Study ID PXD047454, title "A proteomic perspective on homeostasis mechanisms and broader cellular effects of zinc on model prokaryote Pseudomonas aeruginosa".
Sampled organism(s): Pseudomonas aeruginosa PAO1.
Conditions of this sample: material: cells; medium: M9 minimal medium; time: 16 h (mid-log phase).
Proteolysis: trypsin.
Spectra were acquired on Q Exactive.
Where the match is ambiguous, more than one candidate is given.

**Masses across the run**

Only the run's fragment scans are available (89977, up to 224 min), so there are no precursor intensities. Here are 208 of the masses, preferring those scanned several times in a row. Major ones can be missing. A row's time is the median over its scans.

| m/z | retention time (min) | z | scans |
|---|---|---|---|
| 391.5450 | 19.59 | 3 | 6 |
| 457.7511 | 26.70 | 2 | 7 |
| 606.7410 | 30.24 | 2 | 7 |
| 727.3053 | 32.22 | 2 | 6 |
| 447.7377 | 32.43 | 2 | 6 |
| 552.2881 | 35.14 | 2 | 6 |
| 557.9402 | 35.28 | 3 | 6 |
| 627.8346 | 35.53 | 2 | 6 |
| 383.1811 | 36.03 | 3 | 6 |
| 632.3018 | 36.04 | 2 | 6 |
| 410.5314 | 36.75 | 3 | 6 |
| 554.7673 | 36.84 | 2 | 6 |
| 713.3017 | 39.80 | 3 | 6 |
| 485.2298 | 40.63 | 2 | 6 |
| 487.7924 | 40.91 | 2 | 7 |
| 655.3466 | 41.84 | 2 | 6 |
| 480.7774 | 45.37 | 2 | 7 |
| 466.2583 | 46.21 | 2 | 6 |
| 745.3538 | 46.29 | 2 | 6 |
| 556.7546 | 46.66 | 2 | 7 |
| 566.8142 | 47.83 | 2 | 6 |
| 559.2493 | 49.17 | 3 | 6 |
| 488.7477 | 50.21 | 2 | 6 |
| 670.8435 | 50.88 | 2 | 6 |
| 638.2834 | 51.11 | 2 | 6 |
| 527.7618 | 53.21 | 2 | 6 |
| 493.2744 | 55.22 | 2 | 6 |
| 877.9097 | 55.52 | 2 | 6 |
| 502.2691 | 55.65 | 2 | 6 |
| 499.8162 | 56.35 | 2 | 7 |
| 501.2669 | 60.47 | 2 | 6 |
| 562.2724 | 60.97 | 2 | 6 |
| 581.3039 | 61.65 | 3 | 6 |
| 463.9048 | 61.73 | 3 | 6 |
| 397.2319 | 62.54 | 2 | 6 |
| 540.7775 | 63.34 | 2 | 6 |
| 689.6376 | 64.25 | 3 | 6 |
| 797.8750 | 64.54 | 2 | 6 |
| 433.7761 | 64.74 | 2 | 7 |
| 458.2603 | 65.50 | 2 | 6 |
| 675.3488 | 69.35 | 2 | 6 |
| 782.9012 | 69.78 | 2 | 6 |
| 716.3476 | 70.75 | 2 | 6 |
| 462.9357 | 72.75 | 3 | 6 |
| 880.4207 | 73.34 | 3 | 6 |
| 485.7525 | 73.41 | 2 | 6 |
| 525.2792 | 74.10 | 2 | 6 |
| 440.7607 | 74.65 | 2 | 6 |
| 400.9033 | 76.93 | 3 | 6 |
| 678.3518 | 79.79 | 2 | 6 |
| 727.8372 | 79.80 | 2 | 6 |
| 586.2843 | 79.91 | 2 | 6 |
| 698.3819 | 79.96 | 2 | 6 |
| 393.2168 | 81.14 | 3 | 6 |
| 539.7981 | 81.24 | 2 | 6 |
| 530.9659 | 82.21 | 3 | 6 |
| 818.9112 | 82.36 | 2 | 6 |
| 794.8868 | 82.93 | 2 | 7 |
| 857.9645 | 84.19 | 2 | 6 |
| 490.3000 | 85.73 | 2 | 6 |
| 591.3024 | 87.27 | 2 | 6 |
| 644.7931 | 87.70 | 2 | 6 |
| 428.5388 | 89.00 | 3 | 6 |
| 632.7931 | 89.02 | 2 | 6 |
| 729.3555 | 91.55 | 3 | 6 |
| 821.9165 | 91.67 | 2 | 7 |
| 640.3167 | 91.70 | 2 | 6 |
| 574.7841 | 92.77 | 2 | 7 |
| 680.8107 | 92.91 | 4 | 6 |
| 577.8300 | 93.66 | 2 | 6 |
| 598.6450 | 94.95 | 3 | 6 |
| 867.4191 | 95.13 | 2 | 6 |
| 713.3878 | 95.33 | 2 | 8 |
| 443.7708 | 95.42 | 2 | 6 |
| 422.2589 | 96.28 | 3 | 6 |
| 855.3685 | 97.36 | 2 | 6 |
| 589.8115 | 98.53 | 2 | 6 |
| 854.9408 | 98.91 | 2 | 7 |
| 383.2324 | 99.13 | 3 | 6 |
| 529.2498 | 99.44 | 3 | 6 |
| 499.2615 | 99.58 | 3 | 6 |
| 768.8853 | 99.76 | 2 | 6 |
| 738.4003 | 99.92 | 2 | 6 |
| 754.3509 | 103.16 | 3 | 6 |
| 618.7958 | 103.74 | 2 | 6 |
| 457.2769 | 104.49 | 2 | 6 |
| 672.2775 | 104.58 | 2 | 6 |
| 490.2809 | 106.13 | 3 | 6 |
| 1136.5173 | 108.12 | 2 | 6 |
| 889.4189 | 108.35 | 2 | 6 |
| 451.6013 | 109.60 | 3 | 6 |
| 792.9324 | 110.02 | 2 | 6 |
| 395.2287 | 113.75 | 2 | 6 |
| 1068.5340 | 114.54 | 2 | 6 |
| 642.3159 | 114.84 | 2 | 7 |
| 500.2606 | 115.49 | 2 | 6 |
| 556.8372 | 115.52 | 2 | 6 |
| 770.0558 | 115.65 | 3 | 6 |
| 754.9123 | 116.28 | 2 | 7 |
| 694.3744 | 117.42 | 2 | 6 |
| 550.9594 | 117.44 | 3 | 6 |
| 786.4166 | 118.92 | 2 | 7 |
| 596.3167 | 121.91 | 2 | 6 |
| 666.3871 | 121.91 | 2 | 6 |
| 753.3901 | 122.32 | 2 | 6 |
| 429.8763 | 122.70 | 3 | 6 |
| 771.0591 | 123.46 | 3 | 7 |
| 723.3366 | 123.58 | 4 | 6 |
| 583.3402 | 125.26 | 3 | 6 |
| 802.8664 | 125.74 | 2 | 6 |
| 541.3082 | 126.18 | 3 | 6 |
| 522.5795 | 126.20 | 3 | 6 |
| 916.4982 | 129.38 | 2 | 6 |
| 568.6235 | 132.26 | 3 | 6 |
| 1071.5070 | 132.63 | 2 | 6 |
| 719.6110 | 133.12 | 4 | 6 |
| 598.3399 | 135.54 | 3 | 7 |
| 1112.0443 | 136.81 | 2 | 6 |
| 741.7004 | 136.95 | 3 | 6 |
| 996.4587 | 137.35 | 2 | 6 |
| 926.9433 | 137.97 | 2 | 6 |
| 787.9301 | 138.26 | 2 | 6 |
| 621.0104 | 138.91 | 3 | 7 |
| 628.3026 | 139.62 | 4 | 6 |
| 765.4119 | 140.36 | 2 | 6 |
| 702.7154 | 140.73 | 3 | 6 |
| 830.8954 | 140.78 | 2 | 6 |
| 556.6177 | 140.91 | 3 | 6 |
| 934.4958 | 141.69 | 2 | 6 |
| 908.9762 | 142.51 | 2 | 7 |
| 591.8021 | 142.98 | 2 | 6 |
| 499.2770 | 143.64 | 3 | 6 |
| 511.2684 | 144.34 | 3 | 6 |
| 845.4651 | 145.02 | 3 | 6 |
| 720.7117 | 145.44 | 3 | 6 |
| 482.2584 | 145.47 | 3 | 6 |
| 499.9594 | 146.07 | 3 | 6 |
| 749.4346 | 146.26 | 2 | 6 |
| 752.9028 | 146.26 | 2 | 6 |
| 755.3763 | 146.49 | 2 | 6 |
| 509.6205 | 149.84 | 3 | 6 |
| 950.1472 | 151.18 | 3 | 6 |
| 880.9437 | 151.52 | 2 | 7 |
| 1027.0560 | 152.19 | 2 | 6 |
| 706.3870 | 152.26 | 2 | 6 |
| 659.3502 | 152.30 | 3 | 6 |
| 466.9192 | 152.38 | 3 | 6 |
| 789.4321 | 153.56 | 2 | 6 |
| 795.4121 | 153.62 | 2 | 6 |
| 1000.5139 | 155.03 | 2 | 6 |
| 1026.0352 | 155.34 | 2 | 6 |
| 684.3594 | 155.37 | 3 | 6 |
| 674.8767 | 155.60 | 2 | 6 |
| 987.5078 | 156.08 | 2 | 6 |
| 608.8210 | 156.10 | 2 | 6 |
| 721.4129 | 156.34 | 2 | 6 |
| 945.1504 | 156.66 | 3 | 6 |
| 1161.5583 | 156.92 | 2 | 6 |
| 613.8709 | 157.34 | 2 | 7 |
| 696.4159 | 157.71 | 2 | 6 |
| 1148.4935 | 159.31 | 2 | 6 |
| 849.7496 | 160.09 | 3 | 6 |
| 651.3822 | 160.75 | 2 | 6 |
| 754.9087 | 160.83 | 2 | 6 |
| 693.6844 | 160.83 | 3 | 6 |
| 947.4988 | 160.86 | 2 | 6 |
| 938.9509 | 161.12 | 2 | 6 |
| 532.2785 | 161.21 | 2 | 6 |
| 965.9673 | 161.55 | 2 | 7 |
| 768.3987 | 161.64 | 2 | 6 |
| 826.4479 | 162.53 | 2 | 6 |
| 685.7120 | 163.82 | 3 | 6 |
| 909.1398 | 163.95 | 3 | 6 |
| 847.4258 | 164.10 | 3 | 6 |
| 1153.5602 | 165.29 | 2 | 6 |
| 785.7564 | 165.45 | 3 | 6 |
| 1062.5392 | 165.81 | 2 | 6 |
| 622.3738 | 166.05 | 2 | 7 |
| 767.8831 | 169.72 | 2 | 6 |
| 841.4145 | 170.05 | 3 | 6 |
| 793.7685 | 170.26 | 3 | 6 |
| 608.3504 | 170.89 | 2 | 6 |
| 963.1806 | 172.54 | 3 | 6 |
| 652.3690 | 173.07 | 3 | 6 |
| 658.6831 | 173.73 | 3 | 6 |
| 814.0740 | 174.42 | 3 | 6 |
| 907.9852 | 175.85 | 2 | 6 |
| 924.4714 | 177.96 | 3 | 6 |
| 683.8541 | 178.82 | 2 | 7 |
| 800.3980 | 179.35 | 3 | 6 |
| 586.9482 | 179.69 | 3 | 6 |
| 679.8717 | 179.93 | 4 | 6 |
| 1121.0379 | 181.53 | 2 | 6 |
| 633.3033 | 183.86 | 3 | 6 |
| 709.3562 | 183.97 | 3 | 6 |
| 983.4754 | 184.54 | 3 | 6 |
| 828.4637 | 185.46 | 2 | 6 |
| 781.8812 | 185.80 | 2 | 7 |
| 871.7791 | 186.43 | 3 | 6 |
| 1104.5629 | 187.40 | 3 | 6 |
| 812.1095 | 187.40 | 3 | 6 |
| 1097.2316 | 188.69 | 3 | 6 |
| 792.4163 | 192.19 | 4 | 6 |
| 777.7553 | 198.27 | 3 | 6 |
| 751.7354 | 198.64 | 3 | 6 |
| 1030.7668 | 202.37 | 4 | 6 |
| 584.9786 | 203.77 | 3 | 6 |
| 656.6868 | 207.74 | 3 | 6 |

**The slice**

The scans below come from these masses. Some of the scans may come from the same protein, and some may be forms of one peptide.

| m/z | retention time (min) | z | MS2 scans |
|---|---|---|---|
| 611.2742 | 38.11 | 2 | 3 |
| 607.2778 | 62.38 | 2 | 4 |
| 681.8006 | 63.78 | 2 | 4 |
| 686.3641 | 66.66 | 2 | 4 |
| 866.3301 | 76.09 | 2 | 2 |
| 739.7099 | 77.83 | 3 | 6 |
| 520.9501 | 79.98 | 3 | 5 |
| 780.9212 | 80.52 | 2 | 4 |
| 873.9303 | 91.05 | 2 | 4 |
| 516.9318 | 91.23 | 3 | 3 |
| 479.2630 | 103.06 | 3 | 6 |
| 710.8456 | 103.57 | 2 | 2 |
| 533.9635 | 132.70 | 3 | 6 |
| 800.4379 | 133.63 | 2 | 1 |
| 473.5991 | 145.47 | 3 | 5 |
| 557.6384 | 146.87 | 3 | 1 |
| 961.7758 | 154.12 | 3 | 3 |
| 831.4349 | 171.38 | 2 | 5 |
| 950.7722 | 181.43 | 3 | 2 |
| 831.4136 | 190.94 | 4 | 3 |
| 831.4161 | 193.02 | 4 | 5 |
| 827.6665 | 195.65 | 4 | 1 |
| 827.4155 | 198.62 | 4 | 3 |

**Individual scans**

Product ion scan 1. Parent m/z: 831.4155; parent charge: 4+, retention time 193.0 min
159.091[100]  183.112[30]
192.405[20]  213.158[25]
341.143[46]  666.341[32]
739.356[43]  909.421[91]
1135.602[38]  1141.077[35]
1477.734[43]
Suggested sequence: IPDTHLVM[Oxidation]HGSSSVPQDWLAIINEYGGEIK [low, 60%]
Source protein: Fructose-bisphosphate aldolase (fba, Q9I5Y1), if the peptide is right
Explained peaks: 666.34 y6, 909.42 y8, 1135.60 y10, 1477.73 b14, 739.36 b14 2+, 213.16 internal-LV, 341.14 internal-PQD, 159.09 W immonium

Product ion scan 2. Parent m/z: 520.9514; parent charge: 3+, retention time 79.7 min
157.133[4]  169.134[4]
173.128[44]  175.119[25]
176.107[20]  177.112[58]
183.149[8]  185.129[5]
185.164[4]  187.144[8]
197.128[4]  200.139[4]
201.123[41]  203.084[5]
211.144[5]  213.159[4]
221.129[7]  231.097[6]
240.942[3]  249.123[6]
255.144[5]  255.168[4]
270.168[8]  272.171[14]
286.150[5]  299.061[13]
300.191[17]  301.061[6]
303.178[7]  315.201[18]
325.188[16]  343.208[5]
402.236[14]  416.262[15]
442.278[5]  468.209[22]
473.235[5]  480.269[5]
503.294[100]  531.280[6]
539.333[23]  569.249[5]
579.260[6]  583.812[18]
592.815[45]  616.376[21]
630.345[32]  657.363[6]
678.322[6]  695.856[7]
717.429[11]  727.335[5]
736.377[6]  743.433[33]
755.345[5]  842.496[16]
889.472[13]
Suggested sequence: FTKPPTGDTLSIQR [very high, 99%]
Source protein: Fructose-bisphosphate aldolase (fba, Q9I5Y1)
Explained peaks: 175.12 y1, 303.18 y2, 416.26 y3, 503.29 y4, 616.38 y5, 717.43 y6, 889.47 y8, 592.82 y11 2+, 249.12 b2, 473.24 b9 2+, 286.15 y2-NH3, 583.81 y11-H2O 2+, 221.13 a2, 468.21 internal-PPTGD

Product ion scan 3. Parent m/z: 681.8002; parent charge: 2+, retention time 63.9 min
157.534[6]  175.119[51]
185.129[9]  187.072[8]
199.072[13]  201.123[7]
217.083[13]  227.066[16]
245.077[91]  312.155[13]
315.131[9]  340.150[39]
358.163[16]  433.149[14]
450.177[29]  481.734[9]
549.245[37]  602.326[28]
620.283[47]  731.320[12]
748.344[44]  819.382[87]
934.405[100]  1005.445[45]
Suggested sequence: EDLADAQAVC[Carbamidomethyl]DR [very high, 99%]
Source protein: tRNA-specific 2-thiouridylase MnmA (mnmA, Q9I0L2)
Explained peaks: 175.12 y1, 450.18 y3, 549.25 y4, 620.28 y5, 748.34 y6, 819.38 y7, 934.41 y8, 1005.45 y9, 245.08 b2, 358.16 b3, 433.15 y3-NH3, 731.32 y6-NH3, 227.07 b2-H2O, 340.15 b3-H2O, 217.08 a2, 185.13 internal-LA, 187.07 internal-AD, 315.13 internal-DAQ

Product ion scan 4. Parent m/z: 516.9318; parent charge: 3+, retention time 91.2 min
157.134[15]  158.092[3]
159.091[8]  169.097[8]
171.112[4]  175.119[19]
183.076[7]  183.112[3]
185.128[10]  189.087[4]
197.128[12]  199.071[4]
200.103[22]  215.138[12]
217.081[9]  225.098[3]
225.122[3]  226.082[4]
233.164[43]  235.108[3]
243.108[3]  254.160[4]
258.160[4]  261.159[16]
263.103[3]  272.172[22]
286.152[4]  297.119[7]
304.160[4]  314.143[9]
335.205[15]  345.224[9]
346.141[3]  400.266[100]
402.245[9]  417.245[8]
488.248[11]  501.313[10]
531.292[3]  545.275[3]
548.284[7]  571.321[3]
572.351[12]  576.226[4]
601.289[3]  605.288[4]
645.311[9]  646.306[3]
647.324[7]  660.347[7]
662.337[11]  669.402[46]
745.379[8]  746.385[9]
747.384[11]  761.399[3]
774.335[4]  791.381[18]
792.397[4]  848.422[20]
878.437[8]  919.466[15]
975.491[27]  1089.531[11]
Suggested sequence: FLAQNPSEFDPRK [high, 90%]
Source protein: Fructose-bisphosphate aldolase (fba, Q9I5Y1)
Explained peaks: 400.27 y3, 878.44 y7, 975.49 y8, 488.25 y8 2+, 1089.53 y9, 545.28 y9 2+, 261.16 b2, 233.16 a2, 314.14 internal-AQN, 576.23 internal-PSEFD

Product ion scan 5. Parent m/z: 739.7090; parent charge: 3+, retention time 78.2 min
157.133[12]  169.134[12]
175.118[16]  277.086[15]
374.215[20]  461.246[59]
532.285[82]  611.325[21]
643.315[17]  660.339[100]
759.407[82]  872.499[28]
Suggested sequence: AIM[Oxidation]EAADKTDSPVIVQASAGAR [high, 90%]
Source protein: Fructose-bisphosphate aldolase (fba, Q9I5Y1)
Explained peaks: 175.12 y1, 374.22 y4, 461.25 y5, 532.29 y6, 660.34 y7, 759.41 y8, 872.50 y9, 643.32 y7-NH3, 157.13 a2, 277.09 internal-M[Oxidation]E

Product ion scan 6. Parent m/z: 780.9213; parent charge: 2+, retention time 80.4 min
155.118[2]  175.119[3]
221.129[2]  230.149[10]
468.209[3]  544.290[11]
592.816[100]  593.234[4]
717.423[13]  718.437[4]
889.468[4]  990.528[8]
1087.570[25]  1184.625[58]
The same neutral mass as scan 2, at another charge. Recurring here: scan 2's y1, y6, y8 and y11 2+.
Suggested sequence: FTKPPTGDTLSIQR [high, 90%]
Source protein: Fructose-bisphosphate aldolase (fba, Q9I5Y1)
Explained peaks: 175.12 y1, 717.42 y6, 889.47 y8, 990.53 y9, 1087.57 y10, 544.29 y10 2+, 1184.63 y11, 592.82 y11 2+, 221.13 a2, 230.15 internal-TK, 468.21 internal-PPTGD

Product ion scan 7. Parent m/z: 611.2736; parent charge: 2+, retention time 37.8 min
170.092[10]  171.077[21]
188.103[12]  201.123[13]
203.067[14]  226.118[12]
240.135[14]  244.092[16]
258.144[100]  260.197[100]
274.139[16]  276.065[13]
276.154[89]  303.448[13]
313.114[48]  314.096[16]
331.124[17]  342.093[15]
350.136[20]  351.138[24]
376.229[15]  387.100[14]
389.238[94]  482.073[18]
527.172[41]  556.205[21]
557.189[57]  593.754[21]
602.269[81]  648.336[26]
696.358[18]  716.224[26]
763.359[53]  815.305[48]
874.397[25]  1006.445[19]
Suggested sequence: QSDQDC[Carbamidomethyl]VLEK [very high, 99%]
Source protein: tRNA-specific 2-thiouridylase MnmA (mnmA, Q9I0L2)
Explained peaks: 276.15 y2, 389.24 y3, 648.34 y5, 763.36 y6, 1006.45 y8, 331.12 b3, 258.14 y2-H2O, 874.40 y7-NH3, 313.11 b3-H2O, 314.10 b3-NH3, 716.22 b6-H2O, 188.10 a2, 602.27 precursor-H2O 2+, 203.07 internal-SD, 244.09 internal-DQ, 276.07 internal-DC[Carbamidomethyl]

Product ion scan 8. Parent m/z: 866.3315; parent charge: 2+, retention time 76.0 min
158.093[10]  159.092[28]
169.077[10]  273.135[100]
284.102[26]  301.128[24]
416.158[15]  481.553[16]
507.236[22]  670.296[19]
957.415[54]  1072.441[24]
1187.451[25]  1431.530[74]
Suggested sequence: NWDEDDGTEYC[Carbamidomethyl]TAR [very high, 99%]
Source protein: tRNA-specific 2-thiouridylase MnmA (mnmA, Q9I0L2)
Explained peaks: 507.24 y4, 670.30 y5, 957.42 y8, 1072.44 y9, 1187.45 y10, 1431.53 y12, 301.13 b2, 416.16 b3, 158.09 y1-NH3, 284.10 b2-NH3, 273.14 a2, 159.09 W immonium

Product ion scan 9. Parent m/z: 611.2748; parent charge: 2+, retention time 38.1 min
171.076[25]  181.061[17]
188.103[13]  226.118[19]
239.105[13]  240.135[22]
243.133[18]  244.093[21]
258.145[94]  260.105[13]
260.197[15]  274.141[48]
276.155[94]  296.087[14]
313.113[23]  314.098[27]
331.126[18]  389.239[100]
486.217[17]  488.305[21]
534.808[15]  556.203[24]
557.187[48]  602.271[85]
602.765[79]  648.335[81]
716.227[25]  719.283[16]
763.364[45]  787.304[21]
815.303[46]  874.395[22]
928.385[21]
Same precursor as scan 7 and at about the same time. The peaks in common include that scan's b3, y2, y3, y5 and y6.
Suggested sequence: QSDQDC[Carbamidomethyl]VLEK [very high, 99%]
Source protein: tRNA-specific 2-thiouridylase MnmA (mnmA, Q9I0L2)
Explained peaks: 276.16 y2, 389.24 y3, 488.31 y4, 648.34 y5, 763.36 y6, 331.13 b3, 258.15 y2-H2O, 874.40 y7-NH3, 313.11 b3-H2O, 314.10 b3-NH3, 556.20 b5-H2O, 557.19 b5-NH3, 716.23 b6-H2O, 815.30 b7-H2O, 928.39 b8-H2O, 188.10 a2, 602.27 precursor-H2O 2+, 602.77 precursor-NH3 2+, 243.13 internal-LE, 244.09 internal-DQ, 260.11 internal-C[Carbamidomethyl]V

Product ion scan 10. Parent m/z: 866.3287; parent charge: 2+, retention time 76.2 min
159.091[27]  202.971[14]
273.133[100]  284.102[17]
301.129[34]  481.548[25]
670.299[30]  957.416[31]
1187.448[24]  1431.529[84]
Same precursor as scan 8 and at about the same time. The peaks in common include scan 8's b2, y5, y8, y10 and y12.
Suggested sequence: NWDEDDGTEYC[Carbamidomethyl]TAR [high, 90%]
Source protein: tRNA-specific 2-thiouridylase MnmA (mnmA, Q9I0L2)
Explained peaks: 670.30 y5, 957.42 y8, 1187.45 y10, 1431.53 y12, 301.13 b2, 284.10 b2-NH3, 273.13 a2, 159.09 W immonium

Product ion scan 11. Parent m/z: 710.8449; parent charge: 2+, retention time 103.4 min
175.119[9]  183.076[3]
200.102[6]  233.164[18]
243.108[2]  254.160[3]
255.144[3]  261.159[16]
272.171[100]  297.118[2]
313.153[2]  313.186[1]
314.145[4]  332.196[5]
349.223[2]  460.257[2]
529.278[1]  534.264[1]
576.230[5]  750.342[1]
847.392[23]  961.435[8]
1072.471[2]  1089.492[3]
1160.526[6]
Against scan 4, the neutral mass is about 128.10 Da lighter. Shared peaks include scan 4's b2. Shifted by that mass: scan 4's y3 to 272.17 (y2 here), y7 to 750.34 (y6 here), y8 to 847.39 (y7 here), y9 to 961.44 (y8 here).
Suggested sequence: FLAQNPSEFDPR [very high, 99%]
Source protein: Fructose-bisphosphate aldolase (fba, Q9I5Y1)
Explained peaks: 175.12 y1, 272.17 y2, 534.26 y4, 750.34 y6, 847.39 y7, 961.44 y8, 1089.49 y9, 1160.53 y10, 261.16 b2, 332.20 b3, 460.26 b4, 254.16 y2-H2O, 255.14 y2-NH3, 1072.47 y9-NH3, 233.16 a2, 200.10 internal-AQ, 243.11 internal-QN, 313.19 internal-LAQ, 314.15 internal-AQN, 576.23 internal-PSEFD

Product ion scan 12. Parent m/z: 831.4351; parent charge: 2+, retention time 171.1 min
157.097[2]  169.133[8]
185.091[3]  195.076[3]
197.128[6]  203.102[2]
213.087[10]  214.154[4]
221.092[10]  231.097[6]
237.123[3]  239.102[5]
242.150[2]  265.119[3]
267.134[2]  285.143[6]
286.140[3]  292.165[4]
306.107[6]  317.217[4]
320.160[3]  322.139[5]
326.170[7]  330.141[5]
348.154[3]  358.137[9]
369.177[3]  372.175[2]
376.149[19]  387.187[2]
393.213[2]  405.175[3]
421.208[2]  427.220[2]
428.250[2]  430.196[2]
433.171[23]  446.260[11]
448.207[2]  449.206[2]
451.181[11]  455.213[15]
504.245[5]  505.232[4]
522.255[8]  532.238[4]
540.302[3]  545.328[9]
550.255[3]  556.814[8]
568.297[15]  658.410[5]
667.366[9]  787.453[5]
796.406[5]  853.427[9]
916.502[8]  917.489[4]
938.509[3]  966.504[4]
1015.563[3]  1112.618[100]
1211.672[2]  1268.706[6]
Suggested sequence: ETYGVPVEEIVEGIK [very high, 99%]
Source protein: Fructose-bisphosphate aldolase (fba, Q9I5Y1)
Explained peaks: 317.22 y3, 446.26 y4, 545.33 y5, 658.41 y6, 787.45 y7, 916.50 y8, 1015.56 y9, 1112.62 y10, 556.81 y10 2+, 1268.71 y12, 231.10 b2, 451.18 b4, 550.26 b5, 428.25 y4-H2O, 213.09 b2-H2O, 376.15 b3-H2O, 433.17 b4-H2O, 532.24 b5-H2O, 203.10 a2, 522.26 a5, 157.10 internal-GV, 169.13 internal-VP-CO, 197.13 internal-VP, 221.09 internal-YG, 237.12 internal-TY-CO, 265.12 internal-TY, 286.14 internal-VEG, 320.16 internal-YGV, 322.14 internal-TYG, 326.17 internal-PVE, 372.18 internal-EEI, 421.21 internal-TYGV, 455.21 internal-PVEE, 568.30 internal-PVEEI, 667.37 internal-PVEEIV

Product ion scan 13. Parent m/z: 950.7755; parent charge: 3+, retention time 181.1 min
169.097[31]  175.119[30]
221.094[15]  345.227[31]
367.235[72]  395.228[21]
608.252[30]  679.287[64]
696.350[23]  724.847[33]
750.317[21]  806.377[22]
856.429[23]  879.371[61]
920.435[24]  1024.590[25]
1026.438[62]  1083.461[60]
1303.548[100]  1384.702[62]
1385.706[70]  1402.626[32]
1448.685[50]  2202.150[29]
Suggested sequence: [Gln->pyro-Glu]-QMLDHAAEFGYGVPAFNVNNLEQM[Oxidation]R [high, 90%]
Source protein: Fructose-bisphosphate aldolase (fba, Q9I5Y1)
Explained peaks: 175.12 y1, 806.38 y6, 920.44 y7, 1448.69 y12, 724.85 y12 2+, 608.25 b5, 679.29 b6, 750.32 b7, 879.37 b8, 1026.44 b9, 1083.46 b10, 1303.55 b12, 1402.63 b13, 856.43 y7-CH4SO, 1384.70 y12-CH4SO, 169.10 internal-PA, 221.09 internal-GY, 1385.71 y12-CH4SO isotope

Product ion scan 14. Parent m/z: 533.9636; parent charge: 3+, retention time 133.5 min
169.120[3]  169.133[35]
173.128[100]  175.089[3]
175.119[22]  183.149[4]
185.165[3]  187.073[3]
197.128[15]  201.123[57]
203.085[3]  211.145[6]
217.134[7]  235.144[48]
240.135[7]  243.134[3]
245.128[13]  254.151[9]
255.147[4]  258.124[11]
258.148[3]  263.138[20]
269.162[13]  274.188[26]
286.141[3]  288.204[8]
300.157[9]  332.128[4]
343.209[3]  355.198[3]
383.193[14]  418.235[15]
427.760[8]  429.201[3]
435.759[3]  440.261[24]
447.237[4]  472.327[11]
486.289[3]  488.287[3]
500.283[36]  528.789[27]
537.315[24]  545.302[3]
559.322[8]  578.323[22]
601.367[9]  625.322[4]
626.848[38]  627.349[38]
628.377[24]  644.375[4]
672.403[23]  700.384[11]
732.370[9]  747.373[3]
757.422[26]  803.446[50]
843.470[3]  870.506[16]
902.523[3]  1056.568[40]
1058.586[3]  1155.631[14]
Suggested sequence: SLFPVGELEKPEVR [very high, 99%]
Source protein: tRNA-specific 2-thiouridylase MnmA (mnmA, Q9I0L2)
Explained peaks: 175.12 y1, 274.19 y2, 500.28 y4, 628.38 y5, 757.42 y6, 870.51 y7, 435.76 y7 2+, 1056.57 y9, 528.79 y9 2+, 1155.63 y10, 578.32 y10 2+, 626.85 y11 2+, 418.24 y11 3+, 700.38 y12 2+, 201.12 b2, 843.47 b8, 173.13 a2, 169.13 internal-PV-CO, 187.07 internal-GE, 197.13 internal-PV, 217.13 internal-FP-CO, 243.13 internal-EL, 245.13 internal-FP, 254.15 internal-PVG, 286.14 internal-VGE, 300.16 internal-GEL, 355.20 internal-EKP, 383.19 internal-PVGE, 429.20 internal-GELE, 625.32 internal-PVGELE, 627.35 y11 2+ isotope

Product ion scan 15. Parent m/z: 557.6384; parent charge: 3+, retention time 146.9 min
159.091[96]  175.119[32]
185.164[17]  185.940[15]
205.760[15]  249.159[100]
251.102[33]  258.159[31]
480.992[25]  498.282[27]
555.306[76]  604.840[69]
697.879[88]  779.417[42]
Suggested sequence: IYWVNPVELERPR [very high, 99%]
Source protein: tRNA-specific 2-thiouridylase MnmA (mnmA, Q9I0L2)
Explained peaks: 175.12 y1, 498.28 y8 2+, 555.31 y9 2+, 604.84 y10 2+, 697.88 y11 2+, 779.42 y12 2+, 249.16 a2, 159.09 W immonium

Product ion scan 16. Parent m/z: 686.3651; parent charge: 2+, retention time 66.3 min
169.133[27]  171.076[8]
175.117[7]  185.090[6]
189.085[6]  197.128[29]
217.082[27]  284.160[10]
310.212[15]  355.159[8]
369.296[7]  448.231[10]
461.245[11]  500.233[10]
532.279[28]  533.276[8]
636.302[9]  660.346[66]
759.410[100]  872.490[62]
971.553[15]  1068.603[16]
Relative to scan 5, the neutral mass is about 845.39 Da lighter. Recurring here: scan 5's y1, y5, y6, y7, y8 and y9.
Suggested sequence: TDSPVIVQASAGAR [very high, 99%]
Source protein: Fructose-bisphosphate aldolase (fba, Q9I5Y1)
Explained peaks: 175.12 y1, 461.25 y5, 532.28 y6, 660.35 y7, 759.41 y8, 872.49 y9, 971.55 y10, 1068.60 y11, 217.08 b2, 500.23 b5, 189.09 a2, 169.13 internal-PV-CO, 185.09 internal-SP, 197.13 internal-PV, 284.16 internal-SPV, 310.21 internal-PVI

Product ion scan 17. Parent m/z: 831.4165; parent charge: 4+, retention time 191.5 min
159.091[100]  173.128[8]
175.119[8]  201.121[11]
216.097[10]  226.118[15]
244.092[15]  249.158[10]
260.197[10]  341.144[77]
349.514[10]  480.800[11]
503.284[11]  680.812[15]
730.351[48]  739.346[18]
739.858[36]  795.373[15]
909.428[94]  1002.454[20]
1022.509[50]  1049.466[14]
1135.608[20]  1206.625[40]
Suggested sequence: IPDTHLVM[Oxidation]HGSSSVPQDWLAIINEYGGEIK [high, 90%]
Source protein: Fructose-bisphosphate aldolase (fba, Q9I5Y1)
Explained peaks: 260.20 y2, 503.28 y5, 795.37 y7, 909.43 y8, 1022.51 y9, 1135.61 y10, 1206.63 y11, 739.35 b14 2+, 1002.45 b18 2+, 680.81 b13-H2O 2+, 730.35 b14-H2O 2+, 216.10 internal-QD-CO, 226.12 internal-PQ, 244.09 internal-QD, 341.14 internal-PQD, 159.09 W immonium

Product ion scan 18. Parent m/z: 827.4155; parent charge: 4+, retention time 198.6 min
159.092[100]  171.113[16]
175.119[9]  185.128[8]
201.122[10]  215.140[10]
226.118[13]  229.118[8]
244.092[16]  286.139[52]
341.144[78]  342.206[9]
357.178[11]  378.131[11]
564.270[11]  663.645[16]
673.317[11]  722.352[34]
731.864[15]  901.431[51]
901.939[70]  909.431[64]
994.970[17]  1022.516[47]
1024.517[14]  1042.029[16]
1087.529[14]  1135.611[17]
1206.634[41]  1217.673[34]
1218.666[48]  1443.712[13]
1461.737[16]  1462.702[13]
Against scan 17, this peptide measures about 16.00 Da lighter. The peaks in common include scan 17's y8, y9, y10 and y11.
Suggested sequence: IPDTHLVMHGSSSVPQDWLAIINEYGGEIK [low, 60%]
Source protein: Fructose-bisphosphate aldolase (fba, Q9I5Y1), if the peptide is right
Explained peaks: 909.43 y8, 1022.52 y9, 1135.61 y10, 1206.63 y11, 564.27 b5, 1461.74 b14, 901.43 b17 2+, 1443.71 b14-H2O, 722.35 b14-H2O 2+, 185.13 internal-LA, 226.12 internal-PQ, 244.09 internal-QD, 341.14 internal-PQD, 357.18 internal-INE, 159.09 W immonium, 901.94 b17 2+ isotope

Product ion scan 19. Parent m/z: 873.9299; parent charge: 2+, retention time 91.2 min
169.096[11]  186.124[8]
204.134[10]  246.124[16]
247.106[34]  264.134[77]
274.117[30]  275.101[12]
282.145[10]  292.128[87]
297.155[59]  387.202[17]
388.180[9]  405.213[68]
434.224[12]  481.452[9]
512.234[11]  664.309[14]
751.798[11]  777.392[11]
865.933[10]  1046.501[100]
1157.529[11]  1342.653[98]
Suggested sequence: QYLPAQPGDIETTEGK [high, 90%]
Source protein: tRNA-specific 2-thiouridylase MnmA (mnmA, Q9I0L2)
Explained peaks: 204.13 y2, 434.22 y4, 664.31 y6, 777.39 y7, 1046.50 y10, 1342.65 y13, 292.13 b2, 405.21 b3, 186.12 y2-H2O, 1157.53 y11-NH3, 274.12 b2-H2O, 275.10 b2-NH3, 387.20 b3-H2O, 388.18 b3-NH3, 264.13 a2, 169.10 internal-PA, 297.16 internal-PAQ, 512.23 internal-PGDIE

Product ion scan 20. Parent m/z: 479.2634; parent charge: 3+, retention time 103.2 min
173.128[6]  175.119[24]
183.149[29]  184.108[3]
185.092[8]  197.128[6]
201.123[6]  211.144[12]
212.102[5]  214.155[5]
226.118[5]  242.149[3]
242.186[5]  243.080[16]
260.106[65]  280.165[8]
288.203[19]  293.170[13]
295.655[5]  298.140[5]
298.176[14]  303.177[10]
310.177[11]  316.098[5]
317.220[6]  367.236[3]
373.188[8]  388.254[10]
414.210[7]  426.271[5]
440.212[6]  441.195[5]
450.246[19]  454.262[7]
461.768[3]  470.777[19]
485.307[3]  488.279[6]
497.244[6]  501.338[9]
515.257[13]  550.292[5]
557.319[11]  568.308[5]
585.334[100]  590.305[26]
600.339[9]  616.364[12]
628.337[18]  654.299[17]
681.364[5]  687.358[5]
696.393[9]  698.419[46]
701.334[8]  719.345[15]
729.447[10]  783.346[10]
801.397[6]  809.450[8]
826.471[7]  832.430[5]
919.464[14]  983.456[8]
Suggested sequence: IKPISLEGM[Oxidation]FQR picked at isotope +1 [moderate, 80%]
Source protein: Fructose-bisphosphate aldolase (fba, Q9I5Y1), if the peptide is right
Explained peaks: 175.12 y1, 303.18 y2, 450.25 y3, 654.30 y5, 783.35 y6, 983.46 y8, 242.19 b2, 590.31 y5-CH4SO, 719.35 y6-CH4SO, 832.43 y7-CH4SO, 919.46 y8-CH4SO

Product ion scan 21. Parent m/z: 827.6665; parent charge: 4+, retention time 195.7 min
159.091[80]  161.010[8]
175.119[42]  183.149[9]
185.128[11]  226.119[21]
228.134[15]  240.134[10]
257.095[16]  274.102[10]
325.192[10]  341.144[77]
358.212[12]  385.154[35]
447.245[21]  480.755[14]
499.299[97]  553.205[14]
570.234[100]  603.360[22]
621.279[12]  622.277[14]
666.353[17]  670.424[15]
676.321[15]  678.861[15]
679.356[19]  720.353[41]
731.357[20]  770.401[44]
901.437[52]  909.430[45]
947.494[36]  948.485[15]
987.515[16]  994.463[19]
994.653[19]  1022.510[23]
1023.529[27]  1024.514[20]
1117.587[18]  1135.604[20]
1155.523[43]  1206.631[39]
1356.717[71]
Suggested sequence: IPDTHLVMHGSSSVPQDWLAIINEYGGEIK picked at isotope +1 [high, 90%]
Source protein: Fructose-bisphosphate aldolase (fba, Q9I5Y1)
Explained peaks: 666.35 y6, 909.43 y8, 1022.51 y9, 1135.60 y10, 1206.63 y11, 731.36 b14 2+, 901.44 b17 2+, 994.46 b18 2+, 1117.59 y10-H2O, 183.15 a2, 341.14 internal-PQD, 159.09 W immonium

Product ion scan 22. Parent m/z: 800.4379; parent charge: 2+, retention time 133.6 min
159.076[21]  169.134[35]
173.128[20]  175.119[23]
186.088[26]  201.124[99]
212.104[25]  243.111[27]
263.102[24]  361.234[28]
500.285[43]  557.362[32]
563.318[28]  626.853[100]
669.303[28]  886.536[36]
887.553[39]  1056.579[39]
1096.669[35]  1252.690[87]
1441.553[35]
Same neutral mass as scan 14, at another charge and at about the same time. The peaks in common include scan 14's b2, y1, y4, y9 and y11 2+.
Suggested sequence: SLFPVGELEKPEVR [high, 90%]
Source protein: tRNA-specific 2-thiouridylase MnmA (mnmA, Q9I0L2)
Explained peaks: 175.12 y1, 500.29 y4, 1056.58 y9, 1252.69 y11, 626.85 y11 2+, 201.12 b2, 173.13 a2

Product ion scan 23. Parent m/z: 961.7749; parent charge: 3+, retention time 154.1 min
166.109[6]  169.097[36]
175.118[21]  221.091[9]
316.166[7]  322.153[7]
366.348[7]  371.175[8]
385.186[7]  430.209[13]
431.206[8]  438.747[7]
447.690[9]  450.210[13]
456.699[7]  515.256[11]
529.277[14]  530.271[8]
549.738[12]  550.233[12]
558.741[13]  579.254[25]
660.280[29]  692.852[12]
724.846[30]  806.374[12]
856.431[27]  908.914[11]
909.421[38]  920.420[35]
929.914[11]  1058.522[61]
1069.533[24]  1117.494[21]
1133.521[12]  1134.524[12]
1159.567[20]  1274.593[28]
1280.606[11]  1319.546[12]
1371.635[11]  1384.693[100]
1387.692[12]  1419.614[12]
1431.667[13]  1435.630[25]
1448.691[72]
Compared with scan 13, the neutral mass is about 33.00 Da heavier. The peaks in common include that scan's y1, y6, y7, y12 and y12 2+. Shifted by that mass: that scan's b13 to 1435.63.
Suggested sequence: QM[Oxidation]LDHAAEFGYGVPAFNVNNLEQM[Oxidation]R [high, 90%]
Source protein: Fructose-bisphosphate aldolase (fba, Q9I5Y1)
Explained peaks: 175.12 y1, 322.15 y2, 450.21 y3, 579.25 y4, 806.37 y6, 920.42 y7, 1133.52 y9, 1280.61 y10, 1448.69 y12, 724.85 y12 2+, 456.70 b8 2+, 558.74 b10 2+, 1435.63 b13, 515.26 y4-CH4SO, 1069.53 y9-CH4SO, 1384.69 y12-CH4SO, 1431.67 y12-NH3, 692.85 y12-CH4SO 2+, 371.18 b3-H2O, 447.69 b8-H2O 2+, 549.74 b10-H2O 2+, 550.23 b10-NH3 2+, 1319.55 b12-NH3, 1371.64 b13-CH4SO, 169.10 internal-PA, 221.09 internal-GY, 316.17 internal-PAF, 430.21 internal-PAFN, 529.28 internal-PAFNV, 1134.52 y9 isotope

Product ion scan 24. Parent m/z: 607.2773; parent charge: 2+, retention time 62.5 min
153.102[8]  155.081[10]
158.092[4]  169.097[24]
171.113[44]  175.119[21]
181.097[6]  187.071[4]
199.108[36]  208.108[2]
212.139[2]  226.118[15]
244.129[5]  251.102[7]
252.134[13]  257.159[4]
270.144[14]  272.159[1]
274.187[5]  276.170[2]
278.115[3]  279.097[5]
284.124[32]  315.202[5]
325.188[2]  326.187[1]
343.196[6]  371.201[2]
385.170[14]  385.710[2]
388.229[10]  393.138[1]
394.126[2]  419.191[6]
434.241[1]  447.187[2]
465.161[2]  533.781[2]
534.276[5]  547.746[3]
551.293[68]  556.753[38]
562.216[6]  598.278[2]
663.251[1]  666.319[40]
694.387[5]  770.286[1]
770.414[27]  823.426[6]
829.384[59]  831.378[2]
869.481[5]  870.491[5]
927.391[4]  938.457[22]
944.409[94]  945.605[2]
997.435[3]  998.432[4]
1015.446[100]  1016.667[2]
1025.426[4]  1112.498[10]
Suggested sequence: TPADYDYNVR [very high, 99%]
Source protein: Fructose-bisphosphate aldolase (fba, Q9I5Y1)
Explained peaks: 175.12 y1, 274.19 y2, 388.23 y3, 551.29 y4, 666.32 y5, 829.38 y6, 944.41 y7, 1015.45 y8, 1112.50 y9, 556.75 y9 2+, 199.11 b2, 270.14 b3, 385.17 b4, 158.09 y1-NH3, 257.16 y2-NH3, 371.20 y3-NH3, 927.39 y7-NH3, 997.44 y8-H2O, 547.75 y9-H2O 2+, 181.10 b2-H2O, 252.13 b3-H2O, 171.11 a2, 169.10 internal-PA, 187.07 internal-AD, 251.10 internal-DY-CO, 278.12 internal-YN, 279.10 internal-DY, 284.12 internal-PAD, 393.14 internal-DYN, 394.13 internal-DYD, 447.19 internal-PADY, 465.16 internal-ADYD, 562.22 internal-PADYD, 998.43 y8-H2O isotope
Further peaks fit a co-eluting peptide: ATAVVPAGAEAVR (2+), giving 244.13 b3, 343.20 b4, 770.41 y8, 869.48 y9

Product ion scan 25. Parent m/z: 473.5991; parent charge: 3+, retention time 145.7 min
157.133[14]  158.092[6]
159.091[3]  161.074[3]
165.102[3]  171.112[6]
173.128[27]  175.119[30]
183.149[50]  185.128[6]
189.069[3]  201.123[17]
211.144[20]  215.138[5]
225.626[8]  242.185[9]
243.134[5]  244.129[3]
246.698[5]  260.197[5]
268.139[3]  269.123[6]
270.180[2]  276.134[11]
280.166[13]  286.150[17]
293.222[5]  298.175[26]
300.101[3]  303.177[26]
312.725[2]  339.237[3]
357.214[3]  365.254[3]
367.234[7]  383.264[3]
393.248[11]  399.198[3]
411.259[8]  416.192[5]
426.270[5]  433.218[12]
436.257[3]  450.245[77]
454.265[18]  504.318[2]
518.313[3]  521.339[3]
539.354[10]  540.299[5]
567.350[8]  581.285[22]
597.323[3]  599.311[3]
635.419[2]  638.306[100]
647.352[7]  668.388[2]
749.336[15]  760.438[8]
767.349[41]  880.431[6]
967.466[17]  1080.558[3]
Suggested sequence: IKPISLEGMFQR [very high, 99%]
Source protein: Fructose-bisphosphate aldolase (fba, Q9I5Y1)
Explained peaks: 175.12 y1, 303.18 y2, 450.25 y3, 225.63 y3 2+, 581.29 y4, 638.31 y5, 767.35 y6, 880.43 y7, 967.47 y8, 242.19 b2, 339.24 b3, 539.35 b5, 270.18 b5 2+, 158.09 y1-NH3, 286.15 y2-NH3, 433.22 y3-NH3, 749.34 y6-H2O, 521.34 b5-H2O, 161.07 internal-GM-CO, 173.13 internal-IS-CO, 183.15 internal-PI-CO, 189.07 internal-GM, 201.12 internal-IS, 211.14 internal-PI, 215.14 internal-LE-CO, 243.13 internal-LE, 276.13 internal-FQ, 280.17 internal-PIS-H2O, 298.18 internal-PIS, 411.26 internal-PISL, 426.27 internal-KPIS, 540.30 internal-PISLE, 597.32 internal-PISLEG

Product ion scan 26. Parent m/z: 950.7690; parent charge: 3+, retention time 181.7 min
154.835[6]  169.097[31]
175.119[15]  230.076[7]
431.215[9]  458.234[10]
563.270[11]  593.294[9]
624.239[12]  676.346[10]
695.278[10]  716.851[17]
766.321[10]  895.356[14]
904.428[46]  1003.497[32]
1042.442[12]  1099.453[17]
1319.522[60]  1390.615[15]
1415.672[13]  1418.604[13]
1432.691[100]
Suggested sequence: [Gln->pyro-Glu]-QM[Oxidation]LDHAAEFGYGVPAFNVNNLEQMR [very high, 99%]
Source protein: Fructose-bisphosphate aldolase (fba, Q9I5Y1)
Explained peaks: 175.12 y1, 563.27 y4, 676.35 y5, 904.43 y7, 1003.50 y8, 1432.69 y12, 716.85 y12 2+, 624.24 b5, 695.28 b6, 766.32 b7, 895.36 b8, 1042.44 b9, 1099.45 b10, 1319.52 b12, 1418.60 b13, 1415.67 y12-NH3, 1390.62 a13, 169.10 internal-PA

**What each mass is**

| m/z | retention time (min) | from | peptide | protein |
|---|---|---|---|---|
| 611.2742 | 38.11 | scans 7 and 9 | QSDQDC[Carbamidomethyl]VLEK | mnmA |
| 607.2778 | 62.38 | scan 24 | TPADYDYNVR | fba |
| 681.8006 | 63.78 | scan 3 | EDLADAQAVC[Carbamidomethyl]DR | mnmA |
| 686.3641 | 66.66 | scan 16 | TDSPVIVQASAGAR | fba |
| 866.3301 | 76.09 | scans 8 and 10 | NWDEDDGTEYC[Carbamidomethyl]TAR | mnmA |
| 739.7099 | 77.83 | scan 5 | AIM[Oxidation]EAADKTDSPVIVQASAGAR | fba |
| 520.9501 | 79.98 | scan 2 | FTKPPTGDTLSIQR | fba |
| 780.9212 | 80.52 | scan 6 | FTKPPTGDTLSIQR | fba |
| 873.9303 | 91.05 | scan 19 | QYLPAQPGDIETTEGK | mnmA |
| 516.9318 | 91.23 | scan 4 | FLAQNPSEFDPRK | fba |
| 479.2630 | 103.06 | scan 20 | IKPISLEGM[Oxidation]FQR picked at isotope +1 (uncertain) | fba, if the peptide is right |
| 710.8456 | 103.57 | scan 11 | FLAQNPSEFDPR | fba |
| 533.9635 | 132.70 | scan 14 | SLFPVGELEKPEVR | mnmA |
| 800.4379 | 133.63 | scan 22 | SLFPVGELEKPEVR | mnmA |
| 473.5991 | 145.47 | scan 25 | IKPISLEGMFQR | fba |
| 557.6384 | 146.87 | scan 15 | IYWVNPVELERPR | mnmA |
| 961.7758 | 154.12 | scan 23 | QM[Oxidation]LDHAAEFGYGVPAFNVNNLEQM[Oxidation]R | fba |
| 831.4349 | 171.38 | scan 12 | ETYGVPVEEIVEGIK | fba |
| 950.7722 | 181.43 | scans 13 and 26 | [Gln->pyro-Glu]-QM[Oxidation]LDHAAEFGYGVPAFNVNNLEQMR | fba |
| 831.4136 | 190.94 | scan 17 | IPDTHLVM[Oxidation]HGSSSVPQDWLAIINEYGGEIK | fba |
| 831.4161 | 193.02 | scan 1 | IPDTHLVM[Oxidation]HGSSSVPQDWLAIINEYGGEIK (uncertain) | fba, if the peptide is right |
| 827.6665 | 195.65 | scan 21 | IPDTHLVMHGSSSVPQDWLAIINEYGGEIK picked at isotope +1 | fba |
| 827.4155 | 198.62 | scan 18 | IPDTHLVMHGSSSVPQDWLAIINEYGGEIK (uncertain) | fba, if the peptide is right |

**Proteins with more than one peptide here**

- Scans 2, 4, 5, 6, 11, 12, 13, 16, 17, 21, 23, 24, 25 and 26: 10 peptides of Fructose-bisphosphate aldolase (fba, Q9I5Y1). These scans cover residues 8-54, 114-123, 203-216, 224-268, 291-303 and 332-343 of its 354 residues. Scans 1, 18 and 20 may belong here too.
- Scans 3, 7, 8, 9, 10, 14, 15, 19 and 22: 6 peptides of tRNA-specific 2-thiouridylase MnmA (mnmA, Q9I0L2). These scans cover residues 44-69, 170-183, 216-231, 296-308 and 318-327 of its 375 residues.